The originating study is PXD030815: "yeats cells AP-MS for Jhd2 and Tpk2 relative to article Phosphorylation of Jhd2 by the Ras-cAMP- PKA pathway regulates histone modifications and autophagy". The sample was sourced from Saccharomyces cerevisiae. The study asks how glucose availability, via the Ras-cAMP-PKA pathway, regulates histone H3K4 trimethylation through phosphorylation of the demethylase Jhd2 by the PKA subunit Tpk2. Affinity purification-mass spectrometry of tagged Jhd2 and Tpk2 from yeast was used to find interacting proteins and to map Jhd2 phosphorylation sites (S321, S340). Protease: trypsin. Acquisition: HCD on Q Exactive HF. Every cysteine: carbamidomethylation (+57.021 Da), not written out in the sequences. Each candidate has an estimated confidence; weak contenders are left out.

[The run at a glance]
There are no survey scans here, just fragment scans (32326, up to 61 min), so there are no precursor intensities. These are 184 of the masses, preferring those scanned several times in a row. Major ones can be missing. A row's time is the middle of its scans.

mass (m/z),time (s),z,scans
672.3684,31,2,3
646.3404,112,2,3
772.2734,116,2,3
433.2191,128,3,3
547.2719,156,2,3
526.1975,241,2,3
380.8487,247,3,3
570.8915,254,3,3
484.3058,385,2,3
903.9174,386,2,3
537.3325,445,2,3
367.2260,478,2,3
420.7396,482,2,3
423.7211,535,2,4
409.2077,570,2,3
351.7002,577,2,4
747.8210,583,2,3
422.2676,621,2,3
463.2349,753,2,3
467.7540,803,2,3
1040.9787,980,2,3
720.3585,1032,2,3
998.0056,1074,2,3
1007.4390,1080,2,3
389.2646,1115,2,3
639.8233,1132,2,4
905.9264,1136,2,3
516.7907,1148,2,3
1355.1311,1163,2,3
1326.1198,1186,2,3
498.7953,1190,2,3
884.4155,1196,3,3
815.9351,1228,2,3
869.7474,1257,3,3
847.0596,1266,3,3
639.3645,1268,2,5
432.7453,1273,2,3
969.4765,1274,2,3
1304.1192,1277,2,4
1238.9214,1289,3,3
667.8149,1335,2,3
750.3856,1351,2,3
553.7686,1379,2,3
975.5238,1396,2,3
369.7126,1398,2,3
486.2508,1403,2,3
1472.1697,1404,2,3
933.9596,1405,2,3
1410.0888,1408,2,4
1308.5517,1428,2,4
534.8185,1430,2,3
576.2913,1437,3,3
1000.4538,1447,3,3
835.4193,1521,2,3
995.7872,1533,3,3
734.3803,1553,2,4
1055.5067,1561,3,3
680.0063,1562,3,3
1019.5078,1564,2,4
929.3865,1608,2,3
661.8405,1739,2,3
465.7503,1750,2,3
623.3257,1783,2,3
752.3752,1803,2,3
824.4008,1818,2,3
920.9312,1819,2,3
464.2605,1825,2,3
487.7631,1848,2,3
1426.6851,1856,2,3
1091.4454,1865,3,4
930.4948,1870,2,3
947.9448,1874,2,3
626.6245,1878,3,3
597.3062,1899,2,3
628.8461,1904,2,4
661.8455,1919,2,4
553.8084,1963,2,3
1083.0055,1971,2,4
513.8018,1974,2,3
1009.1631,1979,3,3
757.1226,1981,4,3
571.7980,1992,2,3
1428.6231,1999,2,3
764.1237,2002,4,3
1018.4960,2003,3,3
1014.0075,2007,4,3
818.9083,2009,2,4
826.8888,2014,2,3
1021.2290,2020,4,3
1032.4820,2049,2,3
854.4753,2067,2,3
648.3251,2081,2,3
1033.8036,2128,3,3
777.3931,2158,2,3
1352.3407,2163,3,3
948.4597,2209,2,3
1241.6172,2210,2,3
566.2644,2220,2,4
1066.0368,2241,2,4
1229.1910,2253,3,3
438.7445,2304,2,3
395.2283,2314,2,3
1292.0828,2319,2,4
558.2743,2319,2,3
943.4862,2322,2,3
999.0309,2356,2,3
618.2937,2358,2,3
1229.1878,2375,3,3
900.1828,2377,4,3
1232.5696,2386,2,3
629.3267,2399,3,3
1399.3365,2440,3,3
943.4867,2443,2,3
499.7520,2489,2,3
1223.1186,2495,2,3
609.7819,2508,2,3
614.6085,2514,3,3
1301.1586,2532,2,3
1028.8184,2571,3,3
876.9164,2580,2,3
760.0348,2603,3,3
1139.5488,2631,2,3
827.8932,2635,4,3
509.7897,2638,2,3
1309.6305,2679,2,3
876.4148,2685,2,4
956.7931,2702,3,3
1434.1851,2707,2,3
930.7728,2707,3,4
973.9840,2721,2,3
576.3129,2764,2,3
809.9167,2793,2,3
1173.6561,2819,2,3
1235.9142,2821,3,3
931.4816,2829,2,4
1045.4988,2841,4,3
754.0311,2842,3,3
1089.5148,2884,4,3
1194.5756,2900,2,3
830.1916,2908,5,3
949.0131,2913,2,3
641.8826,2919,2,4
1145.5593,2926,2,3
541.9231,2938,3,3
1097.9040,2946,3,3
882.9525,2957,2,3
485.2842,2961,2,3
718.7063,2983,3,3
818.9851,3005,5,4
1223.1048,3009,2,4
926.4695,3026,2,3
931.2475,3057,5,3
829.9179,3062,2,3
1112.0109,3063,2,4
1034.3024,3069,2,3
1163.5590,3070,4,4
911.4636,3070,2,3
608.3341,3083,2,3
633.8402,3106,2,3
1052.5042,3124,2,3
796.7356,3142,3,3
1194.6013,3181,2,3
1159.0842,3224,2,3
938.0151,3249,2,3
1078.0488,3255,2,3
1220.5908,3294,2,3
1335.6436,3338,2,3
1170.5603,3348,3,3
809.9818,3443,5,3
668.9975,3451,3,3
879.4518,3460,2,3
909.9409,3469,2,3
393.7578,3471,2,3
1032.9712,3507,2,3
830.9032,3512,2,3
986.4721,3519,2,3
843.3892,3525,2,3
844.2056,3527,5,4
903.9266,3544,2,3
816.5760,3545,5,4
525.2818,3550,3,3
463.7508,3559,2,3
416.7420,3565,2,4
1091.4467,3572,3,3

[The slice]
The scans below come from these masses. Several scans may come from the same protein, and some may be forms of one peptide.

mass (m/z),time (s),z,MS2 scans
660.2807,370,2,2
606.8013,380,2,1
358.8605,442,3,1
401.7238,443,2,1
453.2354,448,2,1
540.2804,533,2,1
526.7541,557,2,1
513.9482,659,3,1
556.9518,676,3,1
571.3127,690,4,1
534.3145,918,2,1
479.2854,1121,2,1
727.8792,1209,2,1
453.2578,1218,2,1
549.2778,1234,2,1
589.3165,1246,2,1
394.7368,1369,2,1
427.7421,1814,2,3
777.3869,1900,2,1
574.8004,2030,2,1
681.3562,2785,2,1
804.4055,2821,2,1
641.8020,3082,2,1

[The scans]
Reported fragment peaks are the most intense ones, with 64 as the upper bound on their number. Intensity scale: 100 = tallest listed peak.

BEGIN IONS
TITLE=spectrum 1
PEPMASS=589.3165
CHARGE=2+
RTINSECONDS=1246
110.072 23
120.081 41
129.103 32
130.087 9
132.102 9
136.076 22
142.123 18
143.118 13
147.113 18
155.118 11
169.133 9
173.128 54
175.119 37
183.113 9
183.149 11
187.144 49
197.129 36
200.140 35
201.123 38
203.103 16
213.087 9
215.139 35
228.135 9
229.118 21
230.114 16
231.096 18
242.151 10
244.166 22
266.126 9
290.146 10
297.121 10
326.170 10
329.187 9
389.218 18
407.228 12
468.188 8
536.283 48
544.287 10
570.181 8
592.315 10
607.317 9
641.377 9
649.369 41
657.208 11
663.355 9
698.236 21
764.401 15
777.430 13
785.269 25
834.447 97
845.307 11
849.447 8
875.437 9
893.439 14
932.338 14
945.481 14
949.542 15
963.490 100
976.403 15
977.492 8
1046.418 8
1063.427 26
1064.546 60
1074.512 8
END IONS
Best candidate: ITEGQIFVDR
Probability correct: 0.99
Protein: V-type proton ATPase subunit B (VMA2, P16140)
Labelled peaks: 963.490 y8, 834.447 y7, 1064.546 y9, 187.144 a2, 536.283 y4, 649.369 y5, 120.081 imm F, 175.119 y1, 197.129 b2-H2O, 215.139 b2, 231.096 int. TE, 389.218 y3, 203.103 int. TE-CO, 945.481 y8-H2O, 777.430 y6, 242.151 int. QI, 290.146 y2, 326.170 b3-H2O, 213.087 int. TE-H2O

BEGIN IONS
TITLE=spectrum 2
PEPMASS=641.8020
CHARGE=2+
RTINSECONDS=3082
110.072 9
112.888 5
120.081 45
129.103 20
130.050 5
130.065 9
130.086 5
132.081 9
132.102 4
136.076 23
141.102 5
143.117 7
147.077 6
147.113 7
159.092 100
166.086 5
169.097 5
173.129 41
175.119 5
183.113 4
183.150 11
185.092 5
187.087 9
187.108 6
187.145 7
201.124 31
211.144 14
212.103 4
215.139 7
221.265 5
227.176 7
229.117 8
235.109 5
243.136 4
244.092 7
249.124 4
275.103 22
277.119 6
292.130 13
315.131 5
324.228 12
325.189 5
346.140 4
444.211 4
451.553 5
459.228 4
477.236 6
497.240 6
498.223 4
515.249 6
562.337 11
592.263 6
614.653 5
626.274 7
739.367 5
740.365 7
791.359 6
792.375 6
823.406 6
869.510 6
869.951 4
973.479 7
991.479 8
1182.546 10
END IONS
Best candidate: TVFESLDQAWS
Probability correct: 0.60
Protein: V-type proton ATPase subunit B (VMA2, P16140), if the peptide is right
Labelled peaks: 159.092 imm W, 120.081 imm F, 173.129 a2, 201.124 b2, 292.130 y2, 229.117 int. LD, 991.479 b9, 244.092 int. DQ, 277.119 int. FE, 477.236 b4, 792.375 b7, 315.131 int. DQA, 444.211 int. SLDQ, 249.124 int. FE-CO, 459.228 b4-H2O, 183.113 b2-H2O

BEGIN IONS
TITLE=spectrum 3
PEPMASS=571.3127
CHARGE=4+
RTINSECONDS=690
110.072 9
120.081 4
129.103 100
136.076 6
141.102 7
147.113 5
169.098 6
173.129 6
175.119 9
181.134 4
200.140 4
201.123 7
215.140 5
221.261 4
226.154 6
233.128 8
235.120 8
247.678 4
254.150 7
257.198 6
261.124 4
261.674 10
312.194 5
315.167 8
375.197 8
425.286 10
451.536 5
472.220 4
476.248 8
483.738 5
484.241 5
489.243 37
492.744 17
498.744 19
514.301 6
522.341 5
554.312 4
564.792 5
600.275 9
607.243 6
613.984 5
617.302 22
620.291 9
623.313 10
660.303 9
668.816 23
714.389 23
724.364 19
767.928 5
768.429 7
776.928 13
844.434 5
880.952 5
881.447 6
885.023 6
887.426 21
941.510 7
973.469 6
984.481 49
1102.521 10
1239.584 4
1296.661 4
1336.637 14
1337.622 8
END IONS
Best candidate: KKPAPPTLLPHEENIQNAER
Probability correct: 0.99
Protein: RNA polymerase II transcriptional coactivator SUB1 (SUB1, P54000)
Labelled peaks: 129.103 b2++, 489.243 y4, 668.816 y11++, 617.302 y5, 1336.637 y11, 776.928 b14++, 261.674 b5++, 1102.521 y9, 425.286 b4, 175.119 y1, 110.072 imm H, 620.291 y10++, 600.275 y5-NH3, 660.303 y11-NH3++, 235.120 int. PH, 375.197 y3, 141.102 int. PA-CO, 768.429 b14-H2O++ isotope, 881.447 y15++ isotope, 169.098 int. PA, 226.154 int. KP, 973.469 y8, 257.198 b2, 767.928 b14-H2O++, 880.952 y15++, 844.434 y7, 522.341 b5, 312.194 int. PTL, 215.140 int. TL, 472.220 y4-NH3, 1239.584 y10

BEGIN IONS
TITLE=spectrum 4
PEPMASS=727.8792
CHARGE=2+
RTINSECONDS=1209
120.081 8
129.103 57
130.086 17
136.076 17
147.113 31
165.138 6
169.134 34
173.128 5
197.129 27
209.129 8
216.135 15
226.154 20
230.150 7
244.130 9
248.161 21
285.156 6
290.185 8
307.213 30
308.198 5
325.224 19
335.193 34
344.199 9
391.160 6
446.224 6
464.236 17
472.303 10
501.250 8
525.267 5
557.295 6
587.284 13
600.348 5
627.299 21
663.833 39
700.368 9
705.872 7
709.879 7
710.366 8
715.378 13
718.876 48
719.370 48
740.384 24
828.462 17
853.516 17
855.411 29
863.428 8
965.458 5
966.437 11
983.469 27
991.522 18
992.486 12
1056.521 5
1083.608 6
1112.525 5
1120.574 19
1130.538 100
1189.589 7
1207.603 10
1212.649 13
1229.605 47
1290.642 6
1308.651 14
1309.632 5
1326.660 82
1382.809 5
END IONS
Best candidate: KPVFQDLYESTK
Probability correct: 0.99
Protein: Ketol-acid reductoisomerase, mitochondrial (ILV5, P06168)
Labelled peaks: 1130.538 y9, 1326.660 y11, 129.103 y1-H2O, 719.370 parent-NH3++, 718.876 parent-H2O++, 1229.605 y10, 663.833 y11++, 169.134 int. PV-CO, 335.193 y3, 147.113 y1, 307.213 b3-H2O, 855.411 y7, 197.129 int. PV, 983.469 y8, 740.384 y6, 627.299 y5, 248.161 y2, 226.154 b2, 325.224 b3, 1120.574 b9, 991.522 b8, 828.462 b7, 130.086 y1-NH3, 464.236 y4, 136.076 imm Y, 1308.651 b11, 715.378 b6, 587.284 int. PVFQD, 966.437 y8-NH3, 1207.603 b10, 344.199 int. PVF, 700.368 int. PVFQDL, 120.081 imm F, 209.129 b2-NH3, 1189.589 b10-H2O, 230.150 y2-H2O, 1290.642 b11-H2O, 391.160 int. FQD, 446.224 y4-H2O, 1112.525 y9-H2O, 1309.632 y11-NH3, 965.458 y8-H2O, 308.198 b3-NH3, 600.348 b5

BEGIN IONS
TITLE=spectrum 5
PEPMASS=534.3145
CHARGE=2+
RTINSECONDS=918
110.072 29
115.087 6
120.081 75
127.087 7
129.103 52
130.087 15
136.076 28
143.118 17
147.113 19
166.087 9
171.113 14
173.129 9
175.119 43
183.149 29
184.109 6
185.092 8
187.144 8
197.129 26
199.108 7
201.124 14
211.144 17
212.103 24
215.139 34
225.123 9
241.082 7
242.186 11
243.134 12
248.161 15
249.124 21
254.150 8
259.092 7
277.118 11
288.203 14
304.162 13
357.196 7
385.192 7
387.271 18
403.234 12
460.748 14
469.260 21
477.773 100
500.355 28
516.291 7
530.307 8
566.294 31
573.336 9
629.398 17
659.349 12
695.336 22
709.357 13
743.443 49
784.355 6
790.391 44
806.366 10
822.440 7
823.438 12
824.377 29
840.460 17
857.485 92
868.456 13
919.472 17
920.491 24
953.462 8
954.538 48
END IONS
Best candidate: IPNNELVIR
Probability correct: 0.99
Protein: Glucose-6-phosphate 1-dehydrogenase (ZWF1, P11412)
Labelled peaks: 477.773 y8++, 857.485 y7, 743.443 y6, 954.538 y8, 175.119 y1, 183.149 a2, 500.355 y4, 469.260 y8-NH3++, 387.271 y3, 211.144 b2, 629.398 y5, 840.460 y7-NH3, 288.203 y2

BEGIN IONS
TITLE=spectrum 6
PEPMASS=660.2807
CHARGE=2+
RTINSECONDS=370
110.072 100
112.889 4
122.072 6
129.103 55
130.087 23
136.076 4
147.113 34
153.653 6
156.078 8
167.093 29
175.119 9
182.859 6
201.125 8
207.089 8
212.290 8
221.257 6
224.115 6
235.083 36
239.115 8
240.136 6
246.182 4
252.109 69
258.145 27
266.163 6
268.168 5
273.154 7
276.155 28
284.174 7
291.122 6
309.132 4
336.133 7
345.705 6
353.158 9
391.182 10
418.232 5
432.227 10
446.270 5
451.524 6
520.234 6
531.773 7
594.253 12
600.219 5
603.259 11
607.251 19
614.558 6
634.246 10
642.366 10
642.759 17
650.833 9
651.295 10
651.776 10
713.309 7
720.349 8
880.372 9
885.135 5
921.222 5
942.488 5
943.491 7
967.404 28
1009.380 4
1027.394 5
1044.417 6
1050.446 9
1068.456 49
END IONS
Best candidate: NHTSCISEDEK
Probability correct: 0.99
Protein: UPF0743 protein YCR087C-A (YCR087C-A, P37263)
Labelled peaks: 110.072 imm H, 252.109 b2, 129.103 y1-H2O, 1068.456 y9, 235.083 b2-NH3, 147.113 y1, 967.404 y8, 276.155 y2, 258.145 y2-H2O, 130.087 y1-NH3, 607.251 y5, 594.253 y10-H2O++, 603.259 y10++, 391.182 y3, 880.372 y7, 353.158 b3, 1050.446 y9-H2O, 201.125 int. IS, 239.115 int. HT, 720.349 y6, 336.133 b3-NH3, 713.309 b6, 224.115 a2, 600.219 b5

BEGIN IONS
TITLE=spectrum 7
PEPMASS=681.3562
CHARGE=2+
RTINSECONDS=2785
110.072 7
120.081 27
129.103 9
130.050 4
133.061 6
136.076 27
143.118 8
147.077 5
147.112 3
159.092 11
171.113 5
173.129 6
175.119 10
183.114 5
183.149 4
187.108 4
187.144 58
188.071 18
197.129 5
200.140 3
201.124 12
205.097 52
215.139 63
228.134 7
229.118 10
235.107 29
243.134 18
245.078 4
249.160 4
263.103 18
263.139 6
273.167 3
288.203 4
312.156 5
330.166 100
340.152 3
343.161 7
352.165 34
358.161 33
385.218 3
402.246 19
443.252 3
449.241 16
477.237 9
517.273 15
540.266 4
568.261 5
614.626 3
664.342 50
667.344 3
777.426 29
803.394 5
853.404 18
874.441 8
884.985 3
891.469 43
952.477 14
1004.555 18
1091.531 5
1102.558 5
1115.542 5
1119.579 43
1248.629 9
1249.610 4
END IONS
Best candidate: LEDLNLFDNLR
Probability correct: 0.99
Protein: Cystathionine beta-synthase (CYS4, P32582)
Labelled peaks: 330.166 a3, 215.139 a2, 664.342 y5, 891.469 y7, 1119.579 y9, 358.161 b3, 777.426 y6, 235.107 int. FD-CO, 120.081 imm F, 402.246 y3, 1004.555 y8, 263.103 int. FD, 243.134 b2, 517.273 y4, 201.124 int. DL-CO, 229.118 int. DL, 175.119 y1, 1248.629 y10, 874.441 y7-NH3, 228.134 int. LN, 343.161 int. DLN, 1102.558 y9-NH3, 568.261 b5-NH3, 245.078 int. ED, 288.203 y2, 340.152 b3-H2O, 200.140 int. LN-CO, 385.218 y3-NH3

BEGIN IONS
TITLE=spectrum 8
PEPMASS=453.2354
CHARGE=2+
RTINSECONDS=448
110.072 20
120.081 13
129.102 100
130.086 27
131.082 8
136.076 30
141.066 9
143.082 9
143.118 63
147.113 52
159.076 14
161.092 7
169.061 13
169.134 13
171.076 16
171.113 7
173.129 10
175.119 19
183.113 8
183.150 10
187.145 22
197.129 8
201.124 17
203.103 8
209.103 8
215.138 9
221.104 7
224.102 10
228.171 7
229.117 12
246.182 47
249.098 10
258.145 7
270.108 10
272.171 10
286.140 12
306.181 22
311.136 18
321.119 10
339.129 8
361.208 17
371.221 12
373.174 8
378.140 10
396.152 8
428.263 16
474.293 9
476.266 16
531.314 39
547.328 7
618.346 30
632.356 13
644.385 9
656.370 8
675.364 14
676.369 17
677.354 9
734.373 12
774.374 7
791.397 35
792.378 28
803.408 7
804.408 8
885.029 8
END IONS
Best candidate: EGTSGIDVK
Probability correct: 0.90
Protein: V-type proton ATPase subunit B (VMA2, P16140)
Labelled peaks: 129.102 y1-H2O, 147.113 y1, 246.182 y2, 531.314 y5, 618.346 y6, 130.086 y1-NH3, 361.208 y3, 159.076 a2, 169.061 b2-H2O, 286.140 int. GID, 270.108 b3-H2O, 474.293 y4, 373.174 int. SGID, 228.171 y2-H2O, 258.145 int. SGI

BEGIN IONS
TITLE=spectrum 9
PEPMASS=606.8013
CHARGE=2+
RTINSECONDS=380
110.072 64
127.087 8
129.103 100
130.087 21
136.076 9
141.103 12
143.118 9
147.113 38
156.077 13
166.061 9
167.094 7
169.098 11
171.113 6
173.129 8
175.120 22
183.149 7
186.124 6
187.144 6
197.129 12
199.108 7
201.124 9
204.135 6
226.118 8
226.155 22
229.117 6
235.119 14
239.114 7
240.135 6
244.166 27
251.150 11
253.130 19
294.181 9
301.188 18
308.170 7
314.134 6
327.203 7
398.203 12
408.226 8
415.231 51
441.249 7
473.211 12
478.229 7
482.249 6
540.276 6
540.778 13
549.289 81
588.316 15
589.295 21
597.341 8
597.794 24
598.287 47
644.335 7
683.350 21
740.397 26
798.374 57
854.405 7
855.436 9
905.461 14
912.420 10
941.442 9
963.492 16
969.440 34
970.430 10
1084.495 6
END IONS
Best candidate: DGSGRPIDNGPK
Probability correct: 0.99
Protein: V-type proton ATPase subunit B (VMA2, P16140)
Labelled peaks: 129.103 y1-H2O, 549.289 y11++, 798.374 b8, 415.231 y4, 598.287 parent-NH3++, 147.113 y1, 969.440 b10, 244.166 y2, 740.397 y7, 597.794 parent-H2O++, 226.155 y2-H2O, 683.350 b7, 130.087 y1-NH3, 301.188 y3, 540.778 y11-NH3++, 473.211 b5, 398.203 y4-NH3, 912.420 b9, 201.124 int. ID-CO, 941.442 a10, 229.117 int. ID

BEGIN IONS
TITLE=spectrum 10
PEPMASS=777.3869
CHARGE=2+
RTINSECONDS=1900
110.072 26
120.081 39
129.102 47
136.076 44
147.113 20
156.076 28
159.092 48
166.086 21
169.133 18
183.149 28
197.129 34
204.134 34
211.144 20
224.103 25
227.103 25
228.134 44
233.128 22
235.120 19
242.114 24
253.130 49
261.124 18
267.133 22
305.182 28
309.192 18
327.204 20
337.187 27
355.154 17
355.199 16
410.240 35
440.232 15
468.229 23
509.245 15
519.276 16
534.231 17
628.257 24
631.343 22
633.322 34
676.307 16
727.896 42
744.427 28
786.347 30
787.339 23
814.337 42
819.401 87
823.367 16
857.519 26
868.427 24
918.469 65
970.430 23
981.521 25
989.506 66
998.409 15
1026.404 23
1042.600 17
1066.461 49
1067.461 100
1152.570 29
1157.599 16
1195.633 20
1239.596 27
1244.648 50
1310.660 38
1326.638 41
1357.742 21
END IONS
Best candidate: INSSYAVWNDVTGK
Probability correct: 0.99
Protein: Ketol-acid reductoisomerase, mitochondrial (ILV5, P06168)
Labelled peaks: 819.401 y7, 989.506 y9, 918.469 y8, 159.092 imm W, 129.102 y1-H2O, 136.076 imm Y, 228.134 b2, 1326.638 y12, 204.134 y2, 633.322 y6, 1152.570 y10, 305.182 y3, 1239.596 y11, 147.113 y1, 519.276 y5

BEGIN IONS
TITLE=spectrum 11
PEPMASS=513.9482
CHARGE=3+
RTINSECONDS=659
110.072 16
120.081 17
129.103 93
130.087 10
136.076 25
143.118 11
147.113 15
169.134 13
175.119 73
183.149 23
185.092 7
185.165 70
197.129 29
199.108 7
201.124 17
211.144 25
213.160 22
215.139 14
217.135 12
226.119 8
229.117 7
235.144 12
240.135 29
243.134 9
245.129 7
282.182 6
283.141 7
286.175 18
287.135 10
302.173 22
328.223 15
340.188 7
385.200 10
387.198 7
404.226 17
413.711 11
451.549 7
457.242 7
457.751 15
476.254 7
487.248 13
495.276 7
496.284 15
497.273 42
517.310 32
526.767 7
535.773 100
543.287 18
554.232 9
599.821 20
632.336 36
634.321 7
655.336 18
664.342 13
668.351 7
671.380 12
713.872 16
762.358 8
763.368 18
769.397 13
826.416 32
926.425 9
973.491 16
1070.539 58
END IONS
Best candidate: IVEKPFGHDLASAR
Probability correct: 0.99
Protein: Glucose-6-phosphate 1-dehydrogenase (ZWF1, P11412)
Labelled peaks: 535.773 y10++, 175.119 y1, 185.165 a2, 1070.539 y10, 632.336 y6, 826.416 y8, 517.310 y5, 213.160 b2, 599.821 y11++, 655.336 y12-H2O++, 404.226 y4, 120.081 imm F, 201.124 int. VE-CO, 973.491 y9, 110.072 imm H, 713.872 y13++, 664.342 y12++, 769.397 y7, 487.248 y9++, 217.135 int. PF-CO, 413.711 y8++, 385.200 y7++, 229.117 int. VE, 476.254 y13+++, 387.198 y4-NH3, 526.767 y10-H2O++, 245.129 int. PF

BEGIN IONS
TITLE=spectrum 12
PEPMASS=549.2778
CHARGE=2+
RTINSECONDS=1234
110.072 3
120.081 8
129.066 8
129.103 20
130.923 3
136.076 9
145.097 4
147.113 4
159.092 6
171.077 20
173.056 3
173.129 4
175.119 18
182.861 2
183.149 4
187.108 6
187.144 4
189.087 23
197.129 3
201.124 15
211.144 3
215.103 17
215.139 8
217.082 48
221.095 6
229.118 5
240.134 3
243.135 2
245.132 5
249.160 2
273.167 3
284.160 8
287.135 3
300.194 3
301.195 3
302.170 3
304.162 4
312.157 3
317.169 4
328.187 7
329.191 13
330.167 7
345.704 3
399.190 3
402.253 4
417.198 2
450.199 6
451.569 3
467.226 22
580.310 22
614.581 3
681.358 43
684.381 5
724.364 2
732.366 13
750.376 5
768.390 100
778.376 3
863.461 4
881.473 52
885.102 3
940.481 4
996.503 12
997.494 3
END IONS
Best candidate: TDLSTIYER
Probability correct: 0.99
Protein: V-type proton ATPase subunit B (VMA2, P16140)
Labelled peaks: 768.390 y6, 881.473 y7, 217.082 b2, 681.358 y5, 189.087 a2, 467.226 y3, 580.310 y4, 175.119 y1, 201.124 int. LS, 996.503 y8, 136.076 imm Y, 215.139 int. TI, 330.167 b3, 450.199 y3-NH3, 750.376 y6-H2O, 229.118 int. DL, 173.129 int. LS-CO, 304.162 y2, 187.144 int. TI-CO, 863.461 y7-H2O, 399.190 b4-H2O, 197.129 int. TI-H2O, 287.135 y2-NH3, 312.157 b3-H2O, 302.170 a3, 417.198 b4

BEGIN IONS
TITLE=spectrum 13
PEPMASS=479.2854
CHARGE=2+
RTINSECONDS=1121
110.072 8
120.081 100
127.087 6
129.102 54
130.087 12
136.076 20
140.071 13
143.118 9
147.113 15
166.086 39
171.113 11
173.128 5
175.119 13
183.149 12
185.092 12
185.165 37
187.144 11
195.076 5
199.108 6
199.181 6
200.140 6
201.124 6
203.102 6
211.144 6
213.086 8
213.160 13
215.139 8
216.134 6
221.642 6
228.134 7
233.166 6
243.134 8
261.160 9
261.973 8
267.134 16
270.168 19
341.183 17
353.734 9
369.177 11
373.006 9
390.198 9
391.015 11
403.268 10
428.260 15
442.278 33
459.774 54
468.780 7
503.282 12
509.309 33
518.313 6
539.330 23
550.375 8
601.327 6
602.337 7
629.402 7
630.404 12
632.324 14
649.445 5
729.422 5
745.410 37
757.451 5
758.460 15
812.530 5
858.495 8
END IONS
Best candidate: VLLELNEK
Probability correct: 0.98
Protein: Hexokinase-1 (HXK1, P04806)
Labelled peaks: 129.102 y1-H2O, 745.410 y6, 185.165 a2, 147.113 y1, 632.324 y5, 213.160 b2, 503.282 y4, 130.087 y1-NH3, 390.198 y3, 858.495 y7

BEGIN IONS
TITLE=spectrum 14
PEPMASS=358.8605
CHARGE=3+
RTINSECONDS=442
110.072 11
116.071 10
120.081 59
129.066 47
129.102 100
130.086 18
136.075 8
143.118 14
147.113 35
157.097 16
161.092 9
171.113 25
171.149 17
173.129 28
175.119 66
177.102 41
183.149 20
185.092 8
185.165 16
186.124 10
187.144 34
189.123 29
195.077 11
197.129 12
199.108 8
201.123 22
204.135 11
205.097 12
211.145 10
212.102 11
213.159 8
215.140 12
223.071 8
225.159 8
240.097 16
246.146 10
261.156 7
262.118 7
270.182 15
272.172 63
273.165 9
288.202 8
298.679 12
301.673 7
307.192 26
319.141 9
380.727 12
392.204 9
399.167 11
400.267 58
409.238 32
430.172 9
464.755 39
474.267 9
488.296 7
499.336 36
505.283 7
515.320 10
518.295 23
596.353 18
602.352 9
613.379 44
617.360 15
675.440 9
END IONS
Best candidate: EQGFNVKPR
Probability correct: 0.99
Protein: V-type proton ATPase subunit B (VMA2, P16140)
Labelled peaks: 175.119 y1, 272.172 y2, 120.081 imm F, 400.267 y3, 613.379 y5, 464.755 y8-NH3++, 499.336 y4, 409.238 y7++, 307.192 y5++, 596.353 y5-NH3, 240.097 b2-H2O, 298.679 y5-NH3++, 380.727 y6++, 319.141 int. GFN

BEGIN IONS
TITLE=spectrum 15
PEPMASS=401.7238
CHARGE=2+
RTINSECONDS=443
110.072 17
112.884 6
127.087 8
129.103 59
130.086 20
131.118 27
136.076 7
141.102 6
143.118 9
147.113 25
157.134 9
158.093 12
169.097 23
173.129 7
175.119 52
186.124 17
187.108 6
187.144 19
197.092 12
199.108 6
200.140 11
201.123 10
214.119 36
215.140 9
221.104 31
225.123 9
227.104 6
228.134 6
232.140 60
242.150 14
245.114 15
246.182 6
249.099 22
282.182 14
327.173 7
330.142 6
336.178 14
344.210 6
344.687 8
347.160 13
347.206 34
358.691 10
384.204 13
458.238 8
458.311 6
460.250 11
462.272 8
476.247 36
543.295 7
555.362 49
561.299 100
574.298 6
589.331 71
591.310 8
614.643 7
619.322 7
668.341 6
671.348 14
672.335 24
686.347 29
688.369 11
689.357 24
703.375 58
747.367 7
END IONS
Best candidate: VNLETAR
Probability correct: 0.99
Protein: V-type proton ATPase subunit B (VMA2, P16140)
Labelled peaks: 589.331 y5, 703.375 y6, 175.119 y1, 214.119 b2, 476.247 y4, 347.206 y3, 686.347 y6-NH3, 186.124 a2, 158.093 y1-NH3, 197.092 b2-NH3, 458.238 y4-H2O

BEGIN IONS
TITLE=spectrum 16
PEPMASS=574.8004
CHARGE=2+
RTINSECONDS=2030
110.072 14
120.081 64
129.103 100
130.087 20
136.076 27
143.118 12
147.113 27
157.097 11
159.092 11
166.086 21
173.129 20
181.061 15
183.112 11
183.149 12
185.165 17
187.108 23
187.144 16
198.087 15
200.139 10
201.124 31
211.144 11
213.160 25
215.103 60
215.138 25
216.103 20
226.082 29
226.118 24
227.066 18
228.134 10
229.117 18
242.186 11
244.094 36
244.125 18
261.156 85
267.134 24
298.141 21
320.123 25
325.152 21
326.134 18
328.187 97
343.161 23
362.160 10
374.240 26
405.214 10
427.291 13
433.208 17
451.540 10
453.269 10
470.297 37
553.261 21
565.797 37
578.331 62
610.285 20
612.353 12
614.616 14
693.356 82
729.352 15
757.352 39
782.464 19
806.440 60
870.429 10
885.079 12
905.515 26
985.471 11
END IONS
Best candidate: QDVLDGFINK
Probability correct: 0.99
Protein: Eukaryotic translation initiation factor 5 (TIF5, P38431)
Labelled peaks: 129.103 y1-H2O, 328.187 int. DVL, 261.156 y2, 693.356 y6, 120.081 imm F, 578.331 y5, 215.103 int. DV, 806.440 y7, 757.352 b7-H2O, 565.797 parent-H2O++, 244.094 b2, 201.124 int. LD-CO, 226.082 b2-H2O, 147.113 y1, 374.240 y3, 905.515 y8, 320.123 int. DGF, 213.160 int. VL, 187.108 int. DV-CO, 343.161 b3, 325.152 b3-H2O, 553.261 b5-H2O, 130.087 y1-NH3, 610.285 b6-H2O, 326.134 b3-NH3, 227.066 b2-NH3, 229.117 int. LD, 185.165 int. VL-CO, 433.208 int. LDGF, 985.471 b9-NH3, 200.139 int. IN-CO, 870.429 b8-H2O, 228.134 int. IN

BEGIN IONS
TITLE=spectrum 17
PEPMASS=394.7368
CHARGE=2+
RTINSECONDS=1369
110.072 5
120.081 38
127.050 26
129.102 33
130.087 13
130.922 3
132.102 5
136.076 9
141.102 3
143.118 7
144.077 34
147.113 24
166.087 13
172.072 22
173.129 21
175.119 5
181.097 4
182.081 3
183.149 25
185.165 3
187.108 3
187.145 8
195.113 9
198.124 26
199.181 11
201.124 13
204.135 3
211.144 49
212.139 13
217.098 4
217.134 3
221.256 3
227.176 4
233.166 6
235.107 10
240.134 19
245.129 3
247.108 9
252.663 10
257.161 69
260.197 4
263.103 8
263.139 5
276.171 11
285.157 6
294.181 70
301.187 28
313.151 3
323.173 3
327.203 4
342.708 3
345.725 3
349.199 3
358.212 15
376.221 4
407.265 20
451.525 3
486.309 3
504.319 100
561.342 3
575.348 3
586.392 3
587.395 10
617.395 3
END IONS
Best candidate: NLGPLFK
Probability correct: 0.98
Protein: Glucose-6-phosphate 1-dehydrogenase (ZWF1, P11412)
Labelled peaks: 504.319 y4, 294.181 y2, 257.161 a3, 120.081 imm F, 129.102 y1-H2O, 147.113 y1, 407.265 y3, 358.212 int. PLF, 130.087 y1-NH3, 276.171 y2-H2O, 252.663 y4++, 285.157 b3, 486.309 y4-H2O, 561.342 y5

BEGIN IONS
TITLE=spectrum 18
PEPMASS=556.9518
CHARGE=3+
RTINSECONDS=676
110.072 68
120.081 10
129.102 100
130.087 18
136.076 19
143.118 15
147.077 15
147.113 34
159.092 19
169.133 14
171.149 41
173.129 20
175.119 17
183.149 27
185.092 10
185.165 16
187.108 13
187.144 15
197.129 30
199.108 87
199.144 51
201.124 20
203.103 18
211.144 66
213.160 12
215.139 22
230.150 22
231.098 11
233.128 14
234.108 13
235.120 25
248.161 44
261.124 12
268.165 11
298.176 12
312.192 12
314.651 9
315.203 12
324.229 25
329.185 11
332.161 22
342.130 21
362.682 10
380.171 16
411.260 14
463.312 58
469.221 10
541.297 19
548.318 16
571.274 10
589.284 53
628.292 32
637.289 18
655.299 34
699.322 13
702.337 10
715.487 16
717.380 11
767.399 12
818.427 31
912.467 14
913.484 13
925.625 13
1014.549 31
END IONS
Best candidate: HPYAWPVTKPEDTK
Probability correct: 0.99
Protein: Glucose-6-phosphate 1-dehydrogenase (ZWF1, P11412)
Labelled peaks: 129.102 y1-H2O, 110.072 imm H, 589.284 y5, 248.161 y2, 147.113 y1, 655.299 b5, 818.427 y7, 1014.549 y9, 235.120 b2, 332.161 int. PYA, 230.150 y2-H2O, 342.130 int. PED, 136.076 imm Y, 159.092 imm W, 130.087 y1-NH3, 637.289 b5-H2O, 380.171 b3-H2O, 298.176 int. PVT, 717.380 y6, 571.274 y5-H2O, 469.221 b4, 702.337 b12-H2O++

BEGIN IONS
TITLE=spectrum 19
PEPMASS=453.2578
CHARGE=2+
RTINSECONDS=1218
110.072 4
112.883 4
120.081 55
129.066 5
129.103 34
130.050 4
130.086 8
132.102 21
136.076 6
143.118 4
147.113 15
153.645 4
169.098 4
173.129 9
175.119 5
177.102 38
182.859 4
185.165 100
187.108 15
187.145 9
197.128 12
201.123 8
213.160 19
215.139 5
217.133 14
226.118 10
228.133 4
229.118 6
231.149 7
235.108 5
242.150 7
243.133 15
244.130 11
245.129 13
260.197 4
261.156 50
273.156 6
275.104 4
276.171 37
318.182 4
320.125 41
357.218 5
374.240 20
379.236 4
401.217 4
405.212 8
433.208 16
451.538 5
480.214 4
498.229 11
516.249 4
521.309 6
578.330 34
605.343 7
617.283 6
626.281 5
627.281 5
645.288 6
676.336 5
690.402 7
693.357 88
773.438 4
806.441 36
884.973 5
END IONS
Against scan 16, this peptide measures about 243.09 Da lighter. The peaks in common include that scan's y1, y2, y3, y5, y6 and y7.
Best candidate: VLDGFINK
Probability correct: 0.99
Protein: Eukaryotic translation initiation factor 5 (TIF5, P38431)
Labelled peaks: 185.165 a2, 693.357 y6, 120.081 imm F, 261.156 y2, 320.125 int. DGF, 806.441 y7, 129.103 y1-H2O, 578.330 y5, 374.240 y3, 213.160 b2, 433.208 int. LDGF, 147.113 y1, 244.130 y2-NH3, 130.086 y1-NH3, 201.123 int. LD-CO, 229.118 int. LD, 521.309 y4, 676.336 y6-NH3, 357.218 y3-NH3, 318.182 int. GFI, 228.133 int. IN

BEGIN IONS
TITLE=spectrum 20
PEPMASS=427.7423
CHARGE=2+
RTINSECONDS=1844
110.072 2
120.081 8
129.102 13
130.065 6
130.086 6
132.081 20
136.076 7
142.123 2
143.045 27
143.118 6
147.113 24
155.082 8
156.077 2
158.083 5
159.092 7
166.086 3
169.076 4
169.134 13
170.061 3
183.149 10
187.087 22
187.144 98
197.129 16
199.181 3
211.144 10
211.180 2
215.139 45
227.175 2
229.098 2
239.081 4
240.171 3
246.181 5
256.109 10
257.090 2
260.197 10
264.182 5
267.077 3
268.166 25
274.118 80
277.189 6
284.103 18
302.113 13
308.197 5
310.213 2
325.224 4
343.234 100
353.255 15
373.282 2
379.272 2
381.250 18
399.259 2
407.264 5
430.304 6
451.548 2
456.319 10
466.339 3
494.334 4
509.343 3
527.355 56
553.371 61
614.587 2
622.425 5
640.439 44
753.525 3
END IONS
Best candidate: DWPLPVK
Probability correct: 0.99
Protein: Alcohol dehydrogenase 1 (ADH1, P00330) (or a close relative)
Labelled peaks: 343.234 y3, 274.118 a2, 553.371 y5, 147.113 y1, 284.103 b2-H2O, 129.102 y1-H2O, 302.113 b2, 456.319 y4, 159.092 imm W, 130.086 y1-NH3, 277.189 y5++, 246.181 y2, 308.197 int. PLP, 407.264 int. PLPV, 325.224 y3-H2O, 310.213 int. LPV

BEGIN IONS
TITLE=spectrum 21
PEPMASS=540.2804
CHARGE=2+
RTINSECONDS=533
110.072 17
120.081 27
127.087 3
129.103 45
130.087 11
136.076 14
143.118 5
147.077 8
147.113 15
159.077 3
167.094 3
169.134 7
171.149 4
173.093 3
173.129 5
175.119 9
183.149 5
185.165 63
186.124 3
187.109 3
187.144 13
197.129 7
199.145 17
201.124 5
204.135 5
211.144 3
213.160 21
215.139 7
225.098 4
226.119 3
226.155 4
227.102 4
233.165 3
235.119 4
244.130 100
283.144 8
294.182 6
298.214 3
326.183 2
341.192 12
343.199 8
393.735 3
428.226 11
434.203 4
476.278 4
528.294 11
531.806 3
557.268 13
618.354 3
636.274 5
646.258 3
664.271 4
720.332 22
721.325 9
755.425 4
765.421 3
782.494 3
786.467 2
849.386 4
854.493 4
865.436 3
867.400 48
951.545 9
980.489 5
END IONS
Best candidate: VIFYESHGK
Probability correct: 0.99
Protein: Alcohol dehydrogenase 1 (ADH1, P00330)
Labelled peaks: 185.165 a2, 867.400 y7, 129.103 y1-H2O, 120.081 imm F, 720.332 y6, 213.160 b2, 110.072 imm H, 147.113 y1, 136.076 imm Y, 557.268 y5, 341.192 y3, 428.226 y4, 130.087 y1-NH3, 204.135 y2, 980.489 y8, 434.203 y7++, 849.386 y7-H2O, 225.098 int. SH, 187.109 y2-NH3, 186.124 y2-H2O

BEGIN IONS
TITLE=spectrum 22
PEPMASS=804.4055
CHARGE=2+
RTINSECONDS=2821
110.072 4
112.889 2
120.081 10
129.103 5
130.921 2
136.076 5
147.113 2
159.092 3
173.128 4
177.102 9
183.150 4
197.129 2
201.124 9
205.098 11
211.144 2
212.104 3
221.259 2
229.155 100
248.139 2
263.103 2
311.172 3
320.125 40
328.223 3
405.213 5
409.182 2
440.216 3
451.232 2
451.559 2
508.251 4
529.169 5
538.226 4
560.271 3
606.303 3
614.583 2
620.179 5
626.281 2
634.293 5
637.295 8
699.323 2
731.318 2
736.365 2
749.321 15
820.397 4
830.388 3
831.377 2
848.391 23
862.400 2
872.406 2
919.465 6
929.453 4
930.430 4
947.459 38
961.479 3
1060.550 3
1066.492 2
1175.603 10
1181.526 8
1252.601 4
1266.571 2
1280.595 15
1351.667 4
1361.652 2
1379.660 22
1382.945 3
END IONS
Best candidate: GFDIPNVEGHDVVPL
Probability correct: 0.98
Protein: Hexokinase-1 (HXK1, P04806)
Labelled peaks: 229.155 y2, 320.125 b3, 1379.660 b13, 1280.595 b12, 205.098 b2, 120.081 imm F, 1175.603 y11, 177.102 a2, 1181.526 b11, 634.293 int. PNVEGH, 1252.601 a12, 1351.667 a13, 110.072 imm H, 1060.550 y10-H2O, 328.223 y3, 212.104 int. PN, 311.172 int. PNV, 440.216 int. DIPN, 409.182 int. GHDV, 872.406 b8, 451.232 int. HDVV, 1066.492 b10, 211.144 y2-H2O, 263.103 int. FD, 1361.652 b13-H2O, 197.129 int. VP

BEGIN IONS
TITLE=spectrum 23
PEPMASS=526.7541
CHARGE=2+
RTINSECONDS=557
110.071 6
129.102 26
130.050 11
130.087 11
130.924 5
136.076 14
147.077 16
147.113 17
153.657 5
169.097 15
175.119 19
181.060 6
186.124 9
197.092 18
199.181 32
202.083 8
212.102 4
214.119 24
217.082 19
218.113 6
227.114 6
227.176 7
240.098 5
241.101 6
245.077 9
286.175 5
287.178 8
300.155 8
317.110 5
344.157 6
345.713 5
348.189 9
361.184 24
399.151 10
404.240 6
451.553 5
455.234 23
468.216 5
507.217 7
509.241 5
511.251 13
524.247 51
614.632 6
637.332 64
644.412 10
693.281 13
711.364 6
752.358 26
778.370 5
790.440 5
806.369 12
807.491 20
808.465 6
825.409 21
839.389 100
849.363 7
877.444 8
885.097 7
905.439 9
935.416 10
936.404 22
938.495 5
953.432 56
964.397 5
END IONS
Best candidate: VNSDLYGER
Probability correct: 0.99
Protein: Ketol-acid reductoisomerase, mitochondrial (ILV5, P06168)
Labelled peaks: 839.389 y7, 637.332 y5, 953.432 y8, 524.247 y4, 752.358 y6, 361.184 y3, 214.119 b2, 936.404 y8-NH3, 175.119 y1, 197.092 b2-NH3, 136.076 imm Y, 511.251 b5-H2O, 399.151 b4-NH3, 935.416 y8-H2O, 186.124 a2, 202.083 int. NS, 507.217 y4-NH3, 344.157 y3-NH3, 317.110 int. NSD, 468.216 y8-H2O++

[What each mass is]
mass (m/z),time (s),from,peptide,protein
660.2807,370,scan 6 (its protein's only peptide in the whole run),NHTSCISEDEK,YCR087C-A (rests on one peptide)
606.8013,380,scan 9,DGSGRPIDNGPK,VMA2
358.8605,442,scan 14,EQGFNVKPR,VMA2
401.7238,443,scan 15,VNLETAR,VMA2
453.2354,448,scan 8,EGTSGIDVK,VMA2
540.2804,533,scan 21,VIFYESHGK,ADH1
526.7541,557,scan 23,VNSDLYGER,ILV5
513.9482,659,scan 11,IVEKPFGHDLASAR,ZWF1
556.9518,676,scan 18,HPYAWPVTKPEDTK,ZWF1
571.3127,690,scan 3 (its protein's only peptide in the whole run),KKPAPPTLLPHEENIQNAER,SUB1 (rests on one peptide)
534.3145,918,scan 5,IPNNELVIR,ZWF1
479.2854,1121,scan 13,VLLELNEK,HXK1
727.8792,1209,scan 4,KPVFQDLYESTK,ILV5
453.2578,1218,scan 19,VLDGFINK,TIF5
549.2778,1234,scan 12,TDLSTIYER,VMA2
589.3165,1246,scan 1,ITEGQIFVDR,VMA2
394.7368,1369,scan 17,NLGPLFK,ZWF1
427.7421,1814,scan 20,DWPLPVK,ADH1 (or a close relative)
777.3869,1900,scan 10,INSSYAVWNDVTGK,ILV5
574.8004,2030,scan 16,QDVLDGFINK,TIF5
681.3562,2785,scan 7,LEDLNLFDNLR,CYS4
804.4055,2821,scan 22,GFDIPNVEGHDVVPL,HXK1
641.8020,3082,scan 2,TVFESLDQAWS (uncertain),"VMA2, if the peptide is right"

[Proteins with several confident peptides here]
- Scans 1, 8, 9, 12, 14 and 15: 6 peptides of V-type proton ATPase subunit B (VMA2, P16140). These scans cover residues 17-25, 81-89, 114-125, 217-223, 310-318 and 353-362 of its 517 residues. Scan 2 may belong here too.
- Scans 4, 10 and 23: 3 peptides of Ketol-acid reductoisomerase, mitochondrial (ILV5, P06168). These scans cover residues 213-226, 252-260 and 336-347 of its 395 residues.
- Scans 5, 11, 17 and 18: 4 peptides of Glucose-6-phosphate 1-dehydrogenase (ZWF1, P11412). These scans cover residues 154-167, 172-178, 367-375 and 490-503 of its 505 residues.
- Scans 13 and 22: 2 peptides of Hexokinase-1 (HXK1, P04806). These scans cover residues 177-191 and 317-324 of its 485 residues.
- Scans 16 and 19: 2 peptides of Eukaryotic translation initiation factor 5 (TIF5, P38431). These scans cover residues 86-95 of its 405 residues.
- Scans 20 and 21: 2 peptides of Alcohol dehydrogenase 1 (ADH1, P00330). These scans cover residues 10-18 and 54-60 of its 348 residues. 1 of the peptides could also come from a close relative.